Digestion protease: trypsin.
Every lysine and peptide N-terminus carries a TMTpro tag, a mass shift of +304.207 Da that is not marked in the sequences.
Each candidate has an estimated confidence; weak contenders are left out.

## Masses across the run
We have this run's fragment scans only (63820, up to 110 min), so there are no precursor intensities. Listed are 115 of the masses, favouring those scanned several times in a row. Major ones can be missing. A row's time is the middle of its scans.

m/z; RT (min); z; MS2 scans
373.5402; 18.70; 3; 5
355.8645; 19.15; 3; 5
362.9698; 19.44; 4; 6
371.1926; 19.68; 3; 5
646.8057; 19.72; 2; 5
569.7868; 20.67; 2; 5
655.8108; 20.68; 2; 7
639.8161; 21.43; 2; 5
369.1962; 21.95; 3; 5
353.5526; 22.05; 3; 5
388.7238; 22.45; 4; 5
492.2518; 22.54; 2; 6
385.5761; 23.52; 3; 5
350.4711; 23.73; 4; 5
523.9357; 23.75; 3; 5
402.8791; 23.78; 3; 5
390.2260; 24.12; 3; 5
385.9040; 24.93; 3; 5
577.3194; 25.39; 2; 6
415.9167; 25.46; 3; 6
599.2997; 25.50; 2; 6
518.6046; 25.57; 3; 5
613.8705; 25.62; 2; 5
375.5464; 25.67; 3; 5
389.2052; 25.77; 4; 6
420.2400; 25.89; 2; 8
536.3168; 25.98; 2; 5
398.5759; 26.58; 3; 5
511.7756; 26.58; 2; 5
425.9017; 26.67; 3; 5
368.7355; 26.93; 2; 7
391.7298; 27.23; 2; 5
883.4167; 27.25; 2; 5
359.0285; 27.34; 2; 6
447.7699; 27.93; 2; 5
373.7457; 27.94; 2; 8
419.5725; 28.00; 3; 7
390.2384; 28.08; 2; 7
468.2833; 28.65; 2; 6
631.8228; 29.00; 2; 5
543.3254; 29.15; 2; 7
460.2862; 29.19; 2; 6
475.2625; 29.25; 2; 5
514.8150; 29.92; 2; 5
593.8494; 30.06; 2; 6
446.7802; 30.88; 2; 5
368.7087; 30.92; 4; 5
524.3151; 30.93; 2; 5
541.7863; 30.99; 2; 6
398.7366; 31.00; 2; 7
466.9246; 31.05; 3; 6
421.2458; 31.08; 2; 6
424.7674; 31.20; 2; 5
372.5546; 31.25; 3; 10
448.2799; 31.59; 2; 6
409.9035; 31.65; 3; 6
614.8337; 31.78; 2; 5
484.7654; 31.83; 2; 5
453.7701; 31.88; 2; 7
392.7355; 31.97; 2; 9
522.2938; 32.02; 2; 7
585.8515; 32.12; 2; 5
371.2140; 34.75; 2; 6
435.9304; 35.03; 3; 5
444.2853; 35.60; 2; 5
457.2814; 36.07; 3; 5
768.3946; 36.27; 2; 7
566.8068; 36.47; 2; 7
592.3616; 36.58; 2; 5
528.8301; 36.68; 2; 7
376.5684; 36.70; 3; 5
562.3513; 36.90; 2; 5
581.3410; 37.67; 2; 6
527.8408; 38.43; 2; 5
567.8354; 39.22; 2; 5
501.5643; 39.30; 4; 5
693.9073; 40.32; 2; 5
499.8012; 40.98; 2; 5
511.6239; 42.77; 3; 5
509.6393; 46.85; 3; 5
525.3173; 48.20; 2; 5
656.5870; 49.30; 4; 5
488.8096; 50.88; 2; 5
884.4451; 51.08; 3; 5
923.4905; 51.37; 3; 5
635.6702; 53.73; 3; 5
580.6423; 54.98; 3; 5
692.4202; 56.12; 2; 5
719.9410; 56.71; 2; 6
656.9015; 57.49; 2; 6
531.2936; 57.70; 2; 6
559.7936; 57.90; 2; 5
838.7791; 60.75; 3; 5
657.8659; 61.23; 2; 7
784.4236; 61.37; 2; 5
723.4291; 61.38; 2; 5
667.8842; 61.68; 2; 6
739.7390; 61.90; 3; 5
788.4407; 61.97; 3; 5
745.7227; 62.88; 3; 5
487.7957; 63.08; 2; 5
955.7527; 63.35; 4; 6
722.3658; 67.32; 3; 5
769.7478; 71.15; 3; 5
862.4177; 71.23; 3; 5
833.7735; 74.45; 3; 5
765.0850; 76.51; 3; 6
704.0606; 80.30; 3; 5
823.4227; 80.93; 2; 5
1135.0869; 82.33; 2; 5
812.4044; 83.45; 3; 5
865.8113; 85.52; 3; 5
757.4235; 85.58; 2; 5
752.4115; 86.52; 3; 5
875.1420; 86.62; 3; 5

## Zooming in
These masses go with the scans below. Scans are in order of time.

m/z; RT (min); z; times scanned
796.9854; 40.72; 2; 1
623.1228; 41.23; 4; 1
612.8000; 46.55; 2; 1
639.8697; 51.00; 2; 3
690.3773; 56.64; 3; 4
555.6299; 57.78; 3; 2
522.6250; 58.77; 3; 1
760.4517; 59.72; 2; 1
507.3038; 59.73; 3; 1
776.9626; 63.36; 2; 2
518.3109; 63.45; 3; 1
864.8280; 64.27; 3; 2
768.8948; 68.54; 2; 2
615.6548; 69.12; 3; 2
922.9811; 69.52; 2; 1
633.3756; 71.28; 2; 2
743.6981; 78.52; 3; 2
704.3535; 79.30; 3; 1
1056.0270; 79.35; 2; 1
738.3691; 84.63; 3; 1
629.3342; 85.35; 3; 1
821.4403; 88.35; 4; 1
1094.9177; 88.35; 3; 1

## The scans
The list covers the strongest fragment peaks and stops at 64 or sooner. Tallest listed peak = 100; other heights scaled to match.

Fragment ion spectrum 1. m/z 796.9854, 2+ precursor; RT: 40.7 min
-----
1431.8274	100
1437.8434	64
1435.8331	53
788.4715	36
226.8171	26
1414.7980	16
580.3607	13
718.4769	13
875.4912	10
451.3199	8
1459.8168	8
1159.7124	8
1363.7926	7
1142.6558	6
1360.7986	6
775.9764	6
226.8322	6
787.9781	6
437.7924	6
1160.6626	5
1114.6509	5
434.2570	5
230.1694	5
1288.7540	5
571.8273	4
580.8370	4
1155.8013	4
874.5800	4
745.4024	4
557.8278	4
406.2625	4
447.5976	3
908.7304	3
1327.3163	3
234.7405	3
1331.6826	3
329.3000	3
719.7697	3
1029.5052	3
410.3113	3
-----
Marked peaks: 451.3199 [y1 +K], 718.4769 [y4 +PAV], 874.5800 [y5 +R], 437.7924 [y5++], 1159.7124 [y8 +VGE], 580.3607 [y8++], 434.2570 [b1 +E], 875.4912 [b5], 1142.6558 [b8 +PAV], 571.8273 [b8++], 406.2625 [a1], 1114.6509 [a8], 787.9781 [precursor-H2O++], 788.4715 [precursor-NH3++]
Sequence: EVGERPAVK
Reliability: high, 90%

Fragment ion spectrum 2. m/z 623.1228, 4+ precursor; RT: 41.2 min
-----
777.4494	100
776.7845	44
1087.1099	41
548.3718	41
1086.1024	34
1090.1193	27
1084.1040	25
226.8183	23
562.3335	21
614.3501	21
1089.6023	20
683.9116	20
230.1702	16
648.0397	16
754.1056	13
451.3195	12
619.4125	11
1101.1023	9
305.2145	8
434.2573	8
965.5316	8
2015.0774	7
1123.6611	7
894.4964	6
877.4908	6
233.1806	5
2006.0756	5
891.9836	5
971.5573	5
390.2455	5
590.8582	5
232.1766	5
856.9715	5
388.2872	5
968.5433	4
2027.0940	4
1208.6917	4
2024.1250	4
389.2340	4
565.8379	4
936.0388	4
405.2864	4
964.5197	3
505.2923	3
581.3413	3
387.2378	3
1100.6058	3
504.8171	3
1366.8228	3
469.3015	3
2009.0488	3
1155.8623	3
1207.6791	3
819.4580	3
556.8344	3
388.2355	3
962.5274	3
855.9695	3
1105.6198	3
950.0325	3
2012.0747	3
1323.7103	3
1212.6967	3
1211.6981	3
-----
Marked peaks: 451.3195 [y1 +K], 548.3718 [y2 +P], 619.4125 [y3 +A], 877.4908 [y5 +EE], 1366.8228 [y7 +GK], 683.9116 [y7++], 434.2573 [b1 +E], 505.2923 [b2 +A], 469.3015 [b3++ +K], 504.8171 [b4++ +A], 1123.6611 [b5 +D], 562.3335 [b5++], 581.3413 [b8+++ +GKE], 936.0388 [b9++ +E], 971.5573 [b10++ +A], 648.0397 [b10+++], 305.2145 [cleaved tag]
Sequence: EAKADGKEEAPK
Reliability: very high, 99%

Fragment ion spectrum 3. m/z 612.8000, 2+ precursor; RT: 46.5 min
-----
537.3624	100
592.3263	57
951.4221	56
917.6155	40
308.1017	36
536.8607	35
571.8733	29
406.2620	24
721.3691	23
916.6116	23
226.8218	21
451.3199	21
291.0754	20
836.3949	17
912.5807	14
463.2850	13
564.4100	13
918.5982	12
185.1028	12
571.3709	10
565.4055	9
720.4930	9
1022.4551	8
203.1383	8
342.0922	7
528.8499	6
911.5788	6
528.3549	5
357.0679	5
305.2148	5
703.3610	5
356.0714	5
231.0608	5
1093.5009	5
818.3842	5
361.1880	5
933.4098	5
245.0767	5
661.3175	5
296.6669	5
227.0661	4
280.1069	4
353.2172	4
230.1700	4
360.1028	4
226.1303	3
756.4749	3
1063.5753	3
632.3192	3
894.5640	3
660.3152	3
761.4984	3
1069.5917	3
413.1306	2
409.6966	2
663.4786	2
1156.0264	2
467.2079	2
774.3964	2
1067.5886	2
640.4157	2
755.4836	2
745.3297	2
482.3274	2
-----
Marked peaks: 203.1383 [y2 +AI], 406.2620 [b1 +T], 463.2850 [b2 +G], 592.3263 [b3 +E], 721.3691 [b4 +E], 836.3949 [b5 +D], 951.4221 [b6 +D], 1022.4551 [b7 +A], 1093.5009 [b8 +A], 703.3610 [b4-H2O], 818.3842 [b5-H2O], 933.4098 [b6-H2O], 342.0922 [int EDD-H2O], 360.1028 [int EDD], 305.2148 [cleaved tag]
Sequence: TGEEDDAAI
Reliability: very high, 99%

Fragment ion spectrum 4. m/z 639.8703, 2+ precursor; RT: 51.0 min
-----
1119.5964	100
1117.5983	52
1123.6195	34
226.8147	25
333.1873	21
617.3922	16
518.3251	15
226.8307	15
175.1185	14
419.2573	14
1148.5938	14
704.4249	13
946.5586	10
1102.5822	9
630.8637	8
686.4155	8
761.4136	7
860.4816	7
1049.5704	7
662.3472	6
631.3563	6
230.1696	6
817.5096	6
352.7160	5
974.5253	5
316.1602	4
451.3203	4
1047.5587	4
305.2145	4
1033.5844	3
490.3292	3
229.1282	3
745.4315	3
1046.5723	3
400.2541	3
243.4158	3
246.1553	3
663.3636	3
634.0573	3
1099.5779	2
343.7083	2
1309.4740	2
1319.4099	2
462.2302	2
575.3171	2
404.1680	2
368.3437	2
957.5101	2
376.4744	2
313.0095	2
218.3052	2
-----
Marked peaks: 175.1185 [y1 +R], 246.1553 [y2 +A], 333.1873 [y3 +S], 462.2302 [y4 +E], 575.3171 [y5 +L], 662.3472 [y6 +S], 761.4136 [y7 +V], 860.4816 [y8 +V], 419.2573 [b1 +N], 518.3251 [b2 +V], 617.3922 [b3 +V], 704.4249 [b4 +S], 817.5096 [b5 +L], 946.5586 [b6 +E], 1033.5844 [b7 +S], 229.1282 [y2-NH3], 316.1602 [y3-NH3], 686.4155 [b4-H2O], 490.3292 [a2], 630.8637 [precursor-H2O++], 631.3563 [precursor-NH3++], 305.2145 [cleaved tag]
Sequence: NVVSLESAR
Reliability: very high, 99%

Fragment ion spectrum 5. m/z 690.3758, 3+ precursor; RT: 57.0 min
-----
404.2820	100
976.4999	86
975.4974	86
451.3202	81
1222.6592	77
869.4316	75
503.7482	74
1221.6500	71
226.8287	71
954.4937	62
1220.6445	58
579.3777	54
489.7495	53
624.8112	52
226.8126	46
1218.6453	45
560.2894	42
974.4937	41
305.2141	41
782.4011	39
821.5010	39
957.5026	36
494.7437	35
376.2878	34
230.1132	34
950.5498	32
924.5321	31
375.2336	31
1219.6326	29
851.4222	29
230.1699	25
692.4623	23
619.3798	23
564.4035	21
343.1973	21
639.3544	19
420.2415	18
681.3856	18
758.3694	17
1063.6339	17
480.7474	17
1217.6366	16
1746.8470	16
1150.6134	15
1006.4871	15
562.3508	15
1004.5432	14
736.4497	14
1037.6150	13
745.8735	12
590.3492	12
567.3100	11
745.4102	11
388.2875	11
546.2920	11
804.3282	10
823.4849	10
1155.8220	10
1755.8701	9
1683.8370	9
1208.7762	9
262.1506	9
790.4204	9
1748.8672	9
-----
Marked peaks: 451.3202 [y1 +K], 579.3777 [y2 +Q], 692.4623 [y3 +I], 821.5010 [y4 +E], 950.5498 [y5 +E], 1063.6339 [y6 +L], 420.2415 [b1 +D], 567.3100 [b2 +F], 782.4011 [b4 +SQ], 869.4316 [b5 +S], 1006.4871 [b6 +H], 503.7482 [b6++], 560.2894 [b7++ +L], 624.8112 [b8++ +E], 745.8735 [b10++ +EI], 562.3508 [y2-NH3], 851.4222 [b5-H2O], 494.7437 [b6-H2O++], 305.2141 [cleaved tag]
Sequence: DFSQSHLEEIQK
Reliability: high, 90%
Runners-up: DFSQSHIEEIQK (very low, 5%)
These differ only by I and L, which have the same mass.

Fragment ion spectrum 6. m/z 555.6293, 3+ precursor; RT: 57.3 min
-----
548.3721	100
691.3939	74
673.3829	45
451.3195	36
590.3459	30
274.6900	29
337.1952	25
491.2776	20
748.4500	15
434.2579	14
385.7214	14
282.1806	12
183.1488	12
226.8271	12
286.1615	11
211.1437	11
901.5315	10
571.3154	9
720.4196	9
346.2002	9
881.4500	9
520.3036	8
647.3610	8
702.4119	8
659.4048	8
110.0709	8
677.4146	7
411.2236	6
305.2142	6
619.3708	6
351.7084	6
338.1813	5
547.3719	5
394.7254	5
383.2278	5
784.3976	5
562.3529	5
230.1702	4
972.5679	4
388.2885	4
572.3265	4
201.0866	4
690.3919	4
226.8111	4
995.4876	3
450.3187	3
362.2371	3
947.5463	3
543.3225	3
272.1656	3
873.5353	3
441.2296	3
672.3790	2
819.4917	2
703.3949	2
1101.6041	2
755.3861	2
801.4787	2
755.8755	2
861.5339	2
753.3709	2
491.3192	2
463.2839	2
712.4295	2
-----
Marked peaks: 338.1813 [y2 +YR], 784.3976 [y6], 881.4500 [y7 +P], 441.2296 [y7++], 995.4876 [y8 +N], 434.2579 [b1 +E], 571.3154 [b2 +H], 286.1615 [b2++], 543.3225 [a2], 110.0709 [H immonium], 305.2142 [cleaved tag]
Sequence: EHVNPGFLEYR
Reliability: high, 90%

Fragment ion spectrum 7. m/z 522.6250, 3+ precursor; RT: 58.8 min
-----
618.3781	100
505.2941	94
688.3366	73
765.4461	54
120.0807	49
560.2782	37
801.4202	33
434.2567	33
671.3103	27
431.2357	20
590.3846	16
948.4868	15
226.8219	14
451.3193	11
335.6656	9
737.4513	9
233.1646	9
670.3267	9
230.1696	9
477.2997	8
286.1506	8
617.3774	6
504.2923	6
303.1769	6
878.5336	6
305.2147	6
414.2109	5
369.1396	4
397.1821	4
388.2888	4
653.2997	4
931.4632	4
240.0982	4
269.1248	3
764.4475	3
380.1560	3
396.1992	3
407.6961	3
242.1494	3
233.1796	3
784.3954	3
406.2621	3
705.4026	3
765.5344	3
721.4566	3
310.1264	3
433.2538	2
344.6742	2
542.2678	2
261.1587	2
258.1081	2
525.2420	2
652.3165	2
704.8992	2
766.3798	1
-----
Marked peaks: 303.1769 [y2 +QR], 431.2357 [y3 +Q], 560.2782 [y4 +E], 688.3366 [y5 +Q], 344.6742 [y5++], 801.4202 [y6 +I], 948.4868 [y7 +F], 434.2567 [b1 +E], 505.2941 [b2 +A], 618.3781 [b3 +I], 765.4461 [b4 +F], 878.5336 [b5 +I], 286.1506 [y2-NH3], 414.2109 [y3-NH3], 542.2678 [y4-H2O], 670.3267 [y5-H2O], 671.3103 [y5-NH3], 335.6656 [y5-H2O++], 784.3954 [y6-NH3], 931.4632 [y7-NH3], 406.2621 [a1], 477.2997 [a2], 590.3846 [a3], 737.4513 [a4], 233.1646 [int IF-CO], 240.0982 [int QE-H2O], 242.1494 [int IQ], 258.1081 [int QE], 261.1587 [int IF], 120.0807 [F immonium], 305.2147 [cleaved tag]
Sequence: EAIFIQEQQR
Reliability: very high, 99%

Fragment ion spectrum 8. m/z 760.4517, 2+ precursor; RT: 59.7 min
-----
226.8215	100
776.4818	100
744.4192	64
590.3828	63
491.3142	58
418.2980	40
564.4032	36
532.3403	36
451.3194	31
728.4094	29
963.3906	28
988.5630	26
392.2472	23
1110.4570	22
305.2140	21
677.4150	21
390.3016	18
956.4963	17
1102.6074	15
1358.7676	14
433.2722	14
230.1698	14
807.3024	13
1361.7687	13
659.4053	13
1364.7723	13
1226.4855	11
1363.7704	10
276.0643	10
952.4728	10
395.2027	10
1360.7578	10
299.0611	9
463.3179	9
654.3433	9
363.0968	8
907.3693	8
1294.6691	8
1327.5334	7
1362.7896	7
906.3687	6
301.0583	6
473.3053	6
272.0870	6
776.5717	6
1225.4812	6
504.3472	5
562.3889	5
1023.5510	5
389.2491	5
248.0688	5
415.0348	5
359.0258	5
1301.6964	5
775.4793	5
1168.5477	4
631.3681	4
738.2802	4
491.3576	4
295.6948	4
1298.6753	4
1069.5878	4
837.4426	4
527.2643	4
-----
Marked peaks: 451.3194 [y1 +K], 564.4032 [y2 +L], 776.4818 [y4 +PD], 988.5630 [y6 +PD], 1102.6074 [y7 +N], 418.2980 [b1 +I], 532.3403 [b2 +N], 744.4192 [b4 +PD], 956.4963 [b6 +PD], 1069.5878 [b7 +L], 390.3016 [a1], 504.3472 [a2], 305.2140 [cleaved tag]
Sequence: INPDPDLK
Reliability: high, 95%

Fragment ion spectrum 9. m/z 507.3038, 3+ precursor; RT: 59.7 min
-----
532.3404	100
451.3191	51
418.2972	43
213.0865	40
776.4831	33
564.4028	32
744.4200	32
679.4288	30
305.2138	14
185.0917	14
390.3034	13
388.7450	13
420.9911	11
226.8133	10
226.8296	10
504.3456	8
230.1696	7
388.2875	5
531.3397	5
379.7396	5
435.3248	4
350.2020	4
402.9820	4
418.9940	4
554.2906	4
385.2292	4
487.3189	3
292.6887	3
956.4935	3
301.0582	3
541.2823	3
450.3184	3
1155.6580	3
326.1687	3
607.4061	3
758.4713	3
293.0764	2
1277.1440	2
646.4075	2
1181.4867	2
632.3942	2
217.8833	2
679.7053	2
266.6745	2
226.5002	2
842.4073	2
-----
The same neutral mass as scan 8, in a different charge state and at about the same time. Recurring here: scan 8's b1, b2, b4, b6, y1, y2 and y4.
Marked peaks: 451.3191 [y1 +K], 564.4028 [y2 +L], 679.4288 [y3 +D], 776.4831 [y4 +P], 388.7450 [y4++], 418.2972 [b1 +I], 532.3404 [b2 +N], 744.4200 [b4 +PD], 956.4935 [b6 +PD], 758.4713 [y4-H2O], 379.7396 [y4-H2O++], 390.3034 [a1], 504.3456 [a2], 185.0917 [int PD-CO], 213.0865 [int PD], 326.1687 [int PDL], 305.2138 [cleaved tag]
Sequence: INPDPDLK
Reliability: very high, 99%

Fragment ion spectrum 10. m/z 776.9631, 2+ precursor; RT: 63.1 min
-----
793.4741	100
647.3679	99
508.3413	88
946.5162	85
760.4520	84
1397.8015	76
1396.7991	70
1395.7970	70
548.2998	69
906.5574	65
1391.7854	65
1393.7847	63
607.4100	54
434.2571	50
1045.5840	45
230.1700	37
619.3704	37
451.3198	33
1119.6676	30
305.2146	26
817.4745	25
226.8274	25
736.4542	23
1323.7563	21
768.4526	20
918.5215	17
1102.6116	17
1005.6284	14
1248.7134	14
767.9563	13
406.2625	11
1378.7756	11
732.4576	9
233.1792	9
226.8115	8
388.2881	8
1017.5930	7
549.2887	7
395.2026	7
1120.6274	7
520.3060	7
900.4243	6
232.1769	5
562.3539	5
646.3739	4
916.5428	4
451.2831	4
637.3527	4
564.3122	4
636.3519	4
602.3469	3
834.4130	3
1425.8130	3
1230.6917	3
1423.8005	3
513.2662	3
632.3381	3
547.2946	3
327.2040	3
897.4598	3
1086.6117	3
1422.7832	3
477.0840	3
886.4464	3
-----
Marked peaks: 451.3198 [y1 +K], 508.3413 [y2 +G], 607.4100 [y3 +V], 736.4542 [y4 +E], 793.4741 [y5 +G], 906.5574 [y6 +L], 1005.6284 [y7 +V], 1119.6676 [y8 +N], 434.2571 [b1 +E], 548.2998 [b2 +N], 647.3679 [b3 +V], 760.4520 [b4 +L], 817.4745 [b5 +G], 946.5162 [b6 +E], 1045.5840 [b7 +V], 1102.6116 [b8 +G], 406.2625 [a1], 520.3060 [a2], 619.3704 [a3], 732.4576 [a4], 918.5215 [a6], 1017.5930 [a7], 767.9563 [precursor-H2O++], 768.4526 [precursor-NH3++], 327.2040 [int NVL], 305.2146 [cleaved tag]
Sequence: ENVLGEVGK
Reliability: very high, 99%

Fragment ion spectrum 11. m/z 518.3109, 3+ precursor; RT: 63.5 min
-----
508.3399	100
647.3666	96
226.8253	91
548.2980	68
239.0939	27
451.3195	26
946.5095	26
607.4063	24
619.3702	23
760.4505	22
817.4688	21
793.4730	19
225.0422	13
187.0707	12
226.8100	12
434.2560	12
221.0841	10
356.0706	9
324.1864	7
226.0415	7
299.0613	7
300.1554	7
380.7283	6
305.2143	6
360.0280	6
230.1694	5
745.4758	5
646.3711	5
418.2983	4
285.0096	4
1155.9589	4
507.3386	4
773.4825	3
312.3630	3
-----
The same neutral mass as scan 10, in a different charge state and at about the same time. Recurring here: that scan's b3, b4, b5, b6, y1, y2, y3 and y5.
Marked peaks: 451.3195 [y1 +K], 508.3399 [y2 +G], 607.4063 [y3 +V], 793.4730 [y5 +GE], 434.2560 [b1 +E], 548.2980 [b2 +N], 647.3666 [b3 +V], 760.4505 [b4 +L], 817.4688 [b5 +G], 946.5095 [b6 +E], 619.3702 [a3], 187.0707 [int GE], 300.1554 [int LGE], 305.2143 [cleaved tag]
Sequence: ENVLGEVGK
Reliability: very high, 99%

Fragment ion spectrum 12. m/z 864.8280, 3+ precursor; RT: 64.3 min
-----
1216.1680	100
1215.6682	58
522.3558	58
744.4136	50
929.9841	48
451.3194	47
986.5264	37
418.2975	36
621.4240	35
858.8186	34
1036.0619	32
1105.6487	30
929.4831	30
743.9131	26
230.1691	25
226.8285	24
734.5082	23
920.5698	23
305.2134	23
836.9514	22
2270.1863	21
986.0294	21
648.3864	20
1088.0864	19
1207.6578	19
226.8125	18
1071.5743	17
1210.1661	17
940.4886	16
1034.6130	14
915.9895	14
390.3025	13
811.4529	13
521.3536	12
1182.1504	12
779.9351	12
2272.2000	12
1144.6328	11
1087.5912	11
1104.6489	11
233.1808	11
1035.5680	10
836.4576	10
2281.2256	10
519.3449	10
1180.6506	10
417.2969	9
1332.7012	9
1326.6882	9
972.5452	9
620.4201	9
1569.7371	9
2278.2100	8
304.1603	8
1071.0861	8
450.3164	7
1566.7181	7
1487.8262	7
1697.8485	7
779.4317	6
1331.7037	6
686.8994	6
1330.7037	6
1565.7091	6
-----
Marked peaks: 451.3194 [y1 +K], 522.3558 [y2 +A], 621.4240 [y3 +V], 734.5082 [y4 +L], 920.5698 [y6 +GE], 1034.6130 [y7 +N], 1105.6487 [y8 +A], 1088.0864 [y14++], 418.2975 [b1 +I], 519.3449 [b2 +T], 648.3864 [b3 +E], 811.4529 [b4 +Y], 940.4886 [b5 +E], 686.8994 [b6++ +K], 1487.8262 [b7 +D], 744.4136 [b7++], 779.9351 [b8++ +A], 836.9514 [b9++ +N], 929.9841 [b11++ +GE], 986.5264 [b12++ +L], 1036.0619 [b13++ +V], 1071.5743 [b14++ +A], 390.3025 [a1], 858.8186 [precursor-H2O+++], 305.2134 [cleaved tag]
Sequence: ITEYEKDANGELVAK
Reliability: very high, 99%

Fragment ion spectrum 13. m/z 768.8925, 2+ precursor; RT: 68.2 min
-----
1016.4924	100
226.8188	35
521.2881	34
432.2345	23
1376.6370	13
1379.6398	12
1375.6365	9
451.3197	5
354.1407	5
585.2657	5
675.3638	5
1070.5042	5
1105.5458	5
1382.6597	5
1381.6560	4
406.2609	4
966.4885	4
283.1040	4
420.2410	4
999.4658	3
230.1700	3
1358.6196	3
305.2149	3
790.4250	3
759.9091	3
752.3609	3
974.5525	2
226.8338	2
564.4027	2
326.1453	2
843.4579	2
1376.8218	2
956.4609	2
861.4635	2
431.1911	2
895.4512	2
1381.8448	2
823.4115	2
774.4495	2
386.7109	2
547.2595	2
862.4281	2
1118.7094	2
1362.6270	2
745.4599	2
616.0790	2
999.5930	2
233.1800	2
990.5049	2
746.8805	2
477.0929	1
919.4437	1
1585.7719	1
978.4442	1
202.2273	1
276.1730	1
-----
Marked peaks: 432.2345 [y3 +WAR], 547.2595 [y4 +D], 862.4281 [y7 +PAF], 919.4437 [y8 +G], 1016.4924 [y9 +P], 406.2609 [b1 +T], 521.2881 [b2 +D], 675.3638 [b4 +PG], 843.4579 [b6 +PA], 990.5049 [b7 +F], 1105.5458 [b8 +D], 999.4658 [y9-NH3], 431.1911 [int PAFD], 585.2657 [int PGPAFD], 305.2149 [cleaved tag]
Sequence: TDPGPAFDWAR
Reliability: very high, 99%
Probable co-eluting peptide: DIEQAIIK, 2+, precursor 769.47. Ions: 451.3197 [y1], 564.4027 [y2], 790.4250 [b4], 861.4635 [b5], 974.5525 [b6], 1118.7094 [y7]

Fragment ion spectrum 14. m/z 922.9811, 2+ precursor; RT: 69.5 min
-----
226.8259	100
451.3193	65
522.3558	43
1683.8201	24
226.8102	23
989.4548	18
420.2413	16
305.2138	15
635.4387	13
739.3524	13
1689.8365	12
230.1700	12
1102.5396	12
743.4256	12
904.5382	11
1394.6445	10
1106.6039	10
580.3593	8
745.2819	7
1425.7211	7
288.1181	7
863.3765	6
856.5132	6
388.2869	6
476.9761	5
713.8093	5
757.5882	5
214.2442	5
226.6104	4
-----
Marked peaks: 451.3193 [y1 +K], 580.3593 [y2 +E], 743.4256 [y3 +Y], 856.5132 [y4 +L], 1106.6039 [y6 +SY], 1425.7211 [y9 +FGD], 420.2413 [b1 +D], 739.3524 [b4 +FGD], 989.4548 [b6 +SY], 1102.5396 [b7 +L], 1394.6445 [b9 +YE], 305.2138 [cleaved tag]
Sequence: DFGDSYLYEK
Reliability: very high, 99%

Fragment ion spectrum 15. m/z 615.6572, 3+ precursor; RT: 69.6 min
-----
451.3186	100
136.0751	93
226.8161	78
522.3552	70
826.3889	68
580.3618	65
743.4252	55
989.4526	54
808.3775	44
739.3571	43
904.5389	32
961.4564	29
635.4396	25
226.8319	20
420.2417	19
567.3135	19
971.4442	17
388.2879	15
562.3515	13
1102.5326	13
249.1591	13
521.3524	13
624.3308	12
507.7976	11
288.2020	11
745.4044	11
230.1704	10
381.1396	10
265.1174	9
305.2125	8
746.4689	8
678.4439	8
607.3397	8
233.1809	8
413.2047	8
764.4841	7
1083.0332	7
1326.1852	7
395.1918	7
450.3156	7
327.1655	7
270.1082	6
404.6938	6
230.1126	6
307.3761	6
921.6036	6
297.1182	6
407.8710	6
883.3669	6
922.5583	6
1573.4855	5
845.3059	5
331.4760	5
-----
Same neutral mass as scan 14, in a different charge state and at about the same time. The peaks in common include that scan's b1, b4, b6, b7, y1, y2 and y3.
Marked peaks: 451.3186 [y1 +K], 580.3618 [y2 +E], 743.4252 [y3 +Y], 420.2417 [b1 +D], 567.3135 [b2 +F], 624.3308 [b3 +G], 739.3571 [b4 +D], 826.3889 [b5 +S], 989.4526 [b6 +Y], 1102.5326 [b7 +L], 562.3515 [y2-H2O], 808.3775 [b5-H2O], 971.4442 [b6-H2O], 961.4564 [a6], 136.0751 [Y immonium], 305.2125 [cleaved tag]
Sequence: DFGDSYLYEK
Reliability: very high, 99%

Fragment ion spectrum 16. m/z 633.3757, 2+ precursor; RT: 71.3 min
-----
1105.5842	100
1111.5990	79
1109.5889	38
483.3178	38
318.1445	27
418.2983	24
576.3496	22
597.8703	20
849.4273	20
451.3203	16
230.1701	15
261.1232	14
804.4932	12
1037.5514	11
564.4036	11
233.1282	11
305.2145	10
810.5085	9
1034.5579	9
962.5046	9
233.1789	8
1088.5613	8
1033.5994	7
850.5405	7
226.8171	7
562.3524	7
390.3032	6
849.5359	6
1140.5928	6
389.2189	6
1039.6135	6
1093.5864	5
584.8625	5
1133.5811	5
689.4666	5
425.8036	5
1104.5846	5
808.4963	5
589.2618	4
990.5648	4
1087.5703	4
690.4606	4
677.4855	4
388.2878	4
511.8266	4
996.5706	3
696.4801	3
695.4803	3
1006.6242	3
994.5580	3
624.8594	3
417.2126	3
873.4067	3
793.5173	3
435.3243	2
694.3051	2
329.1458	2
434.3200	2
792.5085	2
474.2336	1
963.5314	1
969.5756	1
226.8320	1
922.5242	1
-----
Marked peaks: -
Sequence: not identified

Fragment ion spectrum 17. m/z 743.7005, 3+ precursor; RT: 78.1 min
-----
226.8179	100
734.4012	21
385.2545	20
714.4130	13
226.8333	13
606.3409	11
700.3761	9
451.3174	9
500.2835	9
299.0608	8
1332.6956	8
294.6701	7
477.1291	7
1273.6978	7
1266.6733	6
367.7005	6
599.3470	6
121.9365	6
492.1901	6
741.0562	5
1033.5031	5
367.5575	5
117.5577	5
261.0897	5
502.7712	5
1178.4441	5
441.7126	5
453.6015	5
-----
Marked peaks: 385.2545 [y3 +PLR], 500.2835 [y4 +D], 599.3470 [y5 +V], 606.3409 [b3 +ATE], 734.4012 [b4 +Q]
Sequence: ATEQLSSMEM[Oxidation]MAVDPLR
Reliability: very low, 35%
Runners-up: ATEQLSSMEMM[Oxidation]AVDPLR (very low, 25%); ATEQLSSM[Oxidation]EMMAVDPLR (very low, 25%)
Localization is not certain.

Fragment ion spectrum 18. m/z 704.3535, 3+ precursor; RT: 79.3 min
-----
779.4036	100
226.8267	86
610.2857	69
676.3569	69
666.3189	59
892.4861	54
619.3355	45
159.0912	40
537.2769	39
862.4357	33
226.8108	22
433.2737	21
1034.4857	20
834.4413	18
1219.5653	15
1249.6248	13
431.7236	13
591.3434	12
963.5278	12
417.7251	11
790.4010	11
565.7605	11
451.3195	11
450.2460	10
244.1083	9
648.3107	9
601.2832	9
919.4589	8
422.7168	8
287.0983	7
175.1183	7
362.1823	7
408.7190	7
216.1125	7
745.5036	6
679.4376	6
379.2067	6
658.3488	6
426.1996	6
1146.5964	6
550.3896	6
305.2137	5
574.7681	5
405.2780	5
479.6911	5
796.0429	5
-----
Marked peaks: 175.1183 [y1 +R], 379.2067 [y3 +GF], 450.2460 [y4 +A], 537.2769 [y5 +S], 666.3189 [y6 +E], 779.4036 [y7 +L], 892.4861 [y8 +I], 963.5278 [y9 +A], 1249.6248 [y12 +GDN], 433.2737 [b1 +Q], 619.3355 [b3 +GE], 676.3569 [b4 +G], 862.4357 [b5 +W], 919.4589 [b6 +G], 1034.4857 [b7 +D], 1219.5653 [b9 +NA], 362.1823 [y3-NH3], 648.3107 [y6-H2O], 658.3488 [b4-H2O], 405.2780 [a1], 591.3434 [a3], 834.4413 [a5], 216.1125 [int GW-CO], 244.1083 [int GW], 287.0983 [int GDN], 159.0912 [W immonium], 305.2137 [cleaved tag]
Sequence: QGEGWGDNAILESAGFR
Reliability: very high, 99%

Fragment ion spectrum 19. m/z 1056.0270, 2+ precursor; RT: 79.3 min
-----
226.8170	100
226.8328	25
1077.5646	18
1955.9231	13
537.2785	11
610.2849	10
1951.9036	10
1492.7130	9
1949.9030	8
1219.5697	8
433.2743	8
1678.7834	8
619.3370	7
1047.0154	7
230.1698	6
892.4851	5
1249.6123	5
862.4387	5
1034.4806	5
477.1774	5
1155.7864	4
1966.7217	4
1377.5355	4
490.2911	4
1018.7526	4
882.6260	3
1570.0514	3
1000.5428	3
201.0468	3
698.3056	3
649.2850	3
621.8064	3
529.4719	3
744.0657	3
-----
The same neutral mass as scan 18, in a different charge state and at about the same time. The peaks in common include scan 18's b1, b3, b5, b7, b9, y5, y8 and y12.
Marked peaks: 537.2785 [y5], 892.4851 [y8 +ILE], 1077.5646 [y10 +NA], 1249.6123 [y12 +GD], 1492.7130 [y14 +GW], 1678.7834 [y16 +GE], 433.2743 [b1 +Q], 490.2911 [b2 +G], 619.3370 [b3 +E], 862.4387 [b5 +GW], 1034.4806 [b7 +GD], 1219.5697 [b9 +NA], 649.2850 [y6-NH3], 1047.0154 [precursor-H2O++]
Sequence: QGEGWGDNAILESAGFR
Reliability: high, 90%

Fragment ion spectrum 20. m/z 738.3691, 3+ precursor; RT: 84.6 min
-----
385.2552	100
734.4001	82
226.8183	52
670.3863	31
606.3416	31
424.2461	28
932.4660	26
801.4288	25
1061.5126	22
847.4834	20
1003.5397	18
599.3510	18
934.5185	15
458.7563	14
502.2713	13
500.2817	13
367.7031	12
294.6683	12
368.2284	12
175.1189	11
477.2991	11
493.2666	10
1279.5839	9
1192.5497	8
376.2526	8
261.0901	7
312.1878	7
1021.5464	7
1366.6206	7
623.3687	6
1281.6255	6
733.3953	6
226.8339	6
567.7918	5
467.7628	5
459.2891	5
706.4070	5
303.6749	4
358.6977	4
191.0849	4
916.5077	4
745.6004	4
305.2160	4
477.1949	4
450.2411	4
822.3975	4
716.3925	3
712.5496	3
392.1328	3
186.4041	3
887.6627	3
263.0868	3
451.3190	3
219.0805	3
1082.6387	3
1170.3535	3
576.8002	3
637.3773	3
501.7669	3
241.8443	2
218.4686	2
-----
Marked peaks: 175.1189 [y1 +R], 385.2552 [y3 +PL], 500.2817 [y4 +D], 599.3510 [y5 +V], 670.3863 [y6 +A], 801.4288 [y7 +M], 932.4660 [y8 +M], 1061.5126 [y9 +E], 1192.5497 [y10 +M], 1279.5839 [y11 +S], 1366.6206 [y12 +S], 376.2526 [b1 +A], 477.2991 [b2 +T], 606.3416 [b3 +E], 734.4001 [b4 +Q], 847.4834 [b5 +L], 934.5185 [b6 +S], 1021.5464 [b7 +S], 1281.6255 [b9 +ME], 368.2284 [y3-NH3], 459.2891 [b2-H2O], 716.3925 [b4-H2O], 916.5077 [b6-H2O], 1003.5397 [b7-H2O], 706.4070 [a4], 191.0849 [int SM-CO], 219.0805 [int SM], 261.0901 [int ME], 263.0868 [int MM], 392.1328 [int MEM], 305.2160 [cleaved tag]
Sequence: ATEQLSSMEMMAVDPLR
Reliability: very high, 99%

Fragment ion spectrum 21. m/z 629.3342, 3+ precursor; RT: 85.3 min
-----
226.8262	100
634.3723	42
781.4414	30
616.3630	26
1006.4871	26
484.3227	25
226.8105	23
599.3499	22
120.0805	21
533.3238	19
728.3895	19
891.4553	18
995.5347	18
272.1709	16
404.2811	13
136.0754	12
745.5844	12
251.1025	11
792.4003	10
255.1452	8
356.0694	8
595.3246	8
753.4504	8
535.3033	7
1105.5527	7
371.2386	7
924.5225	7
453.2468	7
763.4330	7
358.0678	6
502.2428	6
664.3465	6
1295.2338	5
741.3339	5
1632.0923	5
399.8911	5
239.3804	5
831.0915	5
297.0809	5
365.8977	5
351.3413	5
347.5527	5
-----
Marked peaks: 272.1709 [y2 +PR], 371.2386 [y3 +V], 484.3227 [y4 +L], 599.3499 [y5 +D], 728.3895 [y6 +E], 891.4553 [y7 +Y], 1006.4871 [y8 +D], 1105.5527 [y9 +V], 404.2811 [b1 +V], 533.3238 [b2 +E], 634.3723 [b3 +T], 781.4414 [b4 +F], 995.5347 [b6 +VD], 255.1452 [y2-NH3], 616.3630 [b3-H2O], 763.4330 [b4-H2O], 753.4504 [a4], 120.0805 [F immonium], 136.0754 [Y immonium]
Sequence: VETFVDYEDLVPR
Reliability: very high, 99%

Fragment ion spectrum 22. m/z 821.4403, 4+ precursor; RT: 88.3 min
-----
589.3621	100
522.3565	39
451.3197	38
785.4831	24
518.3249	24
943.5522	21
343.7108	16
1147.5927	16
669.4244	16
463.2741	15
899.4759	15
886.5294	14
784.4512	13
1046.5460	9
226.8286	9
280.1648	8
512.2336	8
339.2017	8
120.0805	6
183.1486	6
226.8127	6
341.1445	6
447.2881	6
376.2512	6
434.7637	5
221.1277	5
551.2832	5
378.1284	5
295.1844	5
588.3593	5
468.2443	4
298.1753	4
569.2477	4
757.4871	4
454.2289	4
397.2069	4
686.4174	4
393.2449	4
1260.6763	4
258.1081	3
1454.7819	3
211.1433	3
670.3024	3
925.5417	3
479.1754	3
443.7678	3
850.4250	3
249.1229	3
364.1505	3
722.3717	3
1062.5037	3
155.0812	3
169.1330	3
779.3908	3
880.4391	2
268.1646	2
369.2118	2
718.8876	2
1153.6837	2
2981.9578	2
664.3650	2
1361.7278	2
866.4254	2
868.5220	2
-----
Marked peaks: 451.3197 [y1 +K], 522.3565 [y2 +A], 669.4244 [y3 +F], 784.4512 [y4 +D], 899.4759 [y5 +D], 1046.5460 [y6 +F], 1147.5927 [y7 +T], 1260.6763 [y8 +I], 1361.7278 [y9 +T], 376.2512 [b1 +A], 447.2881 [b2 +A], 518.3249 [b3 +A], 589.3621 [b4 +A], 686.4174 [b5 +P], 785.4831 [b6 +V], 886.5294 [b7 +T], 943.5522 [b8 +G], 1153.6837 [b10 +PL], 1454.7819 [b13 +ADD], 868.5220 [b7-H2O], 925.5417 [b8-H2O], 757.4871 [a6], 155.0812 [int GP], 183.1486 [int PL-CO], 211.1433 [int PL], 221.1277 [int TF-CO], 249.1229 [int TF], 258.1081 [int QE], 268.1646 [int APV], 280.1648 [int PVT-H2O], 298.1753 [int PVT], 339.2017 [int PIQ], 364.1505 [int TFD], 369.2118 [int APVT], 378.1284 [int FDD], 397.2069 [int PLAD], 454.2289 [int DPIQ], 468.2443 [int PIQE], 479.1754 [int TFDD], 512.2336 [int PLADD], 120.0805 [F immonium]
Sequence: AAAAPVTGPLADDPIQETITFDDFAK
Reliability: very high, 99%

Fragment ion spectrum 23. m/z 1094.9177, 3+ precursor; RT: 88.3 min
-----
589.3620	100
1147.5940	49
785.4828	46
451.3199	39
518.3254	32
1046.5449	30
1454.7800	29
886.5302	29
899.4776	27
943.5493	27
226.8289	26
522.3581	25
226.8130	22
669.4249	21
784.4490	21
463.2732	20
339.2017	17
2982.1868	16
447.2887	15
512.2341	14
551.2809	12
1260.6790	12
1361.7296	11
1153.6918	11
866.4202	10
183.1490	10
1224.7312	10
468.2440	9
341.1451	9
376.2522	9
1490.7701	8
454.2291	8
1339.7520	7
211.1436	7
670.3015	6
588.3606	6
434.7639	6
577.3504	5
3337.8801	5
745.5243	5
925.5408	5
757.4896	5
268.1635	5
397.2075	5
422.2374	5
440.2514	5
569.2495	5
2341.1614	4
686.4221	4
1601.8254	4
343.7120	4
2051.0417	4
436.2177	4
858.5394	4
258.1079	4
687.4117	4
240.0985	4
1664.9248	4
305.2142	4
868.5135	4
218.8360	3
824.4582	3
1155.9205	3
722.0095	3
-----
Same neutral mass as scan 22, in a different charge state and at about the same time. Shared peaks include scan 22's y2, y3, y4, y5, y6, y7, y8 and y9.
Marked peaks: 451.3199 [y1 +K], 522.3581 [y2 +A], 669.4249 [y3 +F], 784.4490 [y4 +D], 899.4776 [y5 +D], 1046.5449 [y6 +F], 1147.5940 [y7 +T], 1260.6790 [y8 +I], 1361.7296 [y9 +T], 1490.7701 [y10 +E], 376.2522 [b1 +A], 447.2887 [b2 +A], 518.3254 [b3 +A], 589.3620 [b4 +A], 686.4221 [b5 +P], 785.4828 [b6 +V], 886.5302 [b7 +T], 943.5493 [b8 +G], 1153.6918 [b10 +PL], 1224.7312 [b11 +A], 1339.7520 [b12 +D], 1454.7800 [b13 +D], 1664.9248 [b15 +PI], 868.5135 [b7-H2O], 925.5408 [b8-H2O], 757.4896 [a6], 858.5394 [a7], 183.1490 [int PL-CO], 211.1436 [int PL], 240.0985 [int QE-H2O], 258.1079 [int QE], 268.1635 [int APV], 339.2017 [int PIQ], 397.2075 [int PLAD], 454.2291 [int DPIQ], 468.2440 [int PIQE], 512.2341 [int PLADD], 305.2142 [cleaved tag]
Sequence: AAAAPVTGPLADDPIQETITFDDFAK
Reliability: very high, 99%

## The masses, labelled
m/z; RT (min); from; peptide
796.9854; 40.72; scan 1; EVGERPAVK
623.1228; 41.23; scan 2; EAKADGKEEAPK
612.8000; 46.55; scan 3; TGEEDDAAI
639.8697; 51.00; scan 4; NVVSLESAR
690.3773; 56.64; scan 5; DFSQSHLEEIQK
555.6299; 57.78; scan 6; EHVNPGFLEYR
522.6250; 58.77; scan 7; EAIFIQEQQR
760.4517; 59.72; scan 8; INPDPDLK
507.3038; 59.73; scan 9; INPDPDLK
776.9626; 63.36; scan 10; ENVLGEVGK
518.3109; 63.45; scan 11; ENVLGEVGK
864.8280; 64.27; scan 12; ITEYEKDANGELVAK
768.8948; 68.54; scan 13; TDPGPAFDWAR
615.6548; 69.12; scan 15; DFGDSYLYEK
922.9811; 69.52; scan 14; DFGDSYLYEK
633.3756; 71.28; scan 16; not assigned
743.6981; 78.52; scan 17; ATEQLSSMEM[Oxidation]MAVDPLR (site uncertain)
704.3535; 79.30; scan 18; QGEGWGDNAILESAGFR
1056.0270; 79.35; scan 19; QGEGWGDNAILESAGFR
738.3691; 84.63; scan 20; ATEQLSSMEMMAVDPLR
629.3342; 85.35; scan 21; VETFVDYEDLVPR
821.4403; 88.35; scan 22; AAAAPVTGPLADDPIQETITFDDFAK
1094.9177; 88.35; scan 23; AAAAPVTGPLADDPIQETITFDDFAK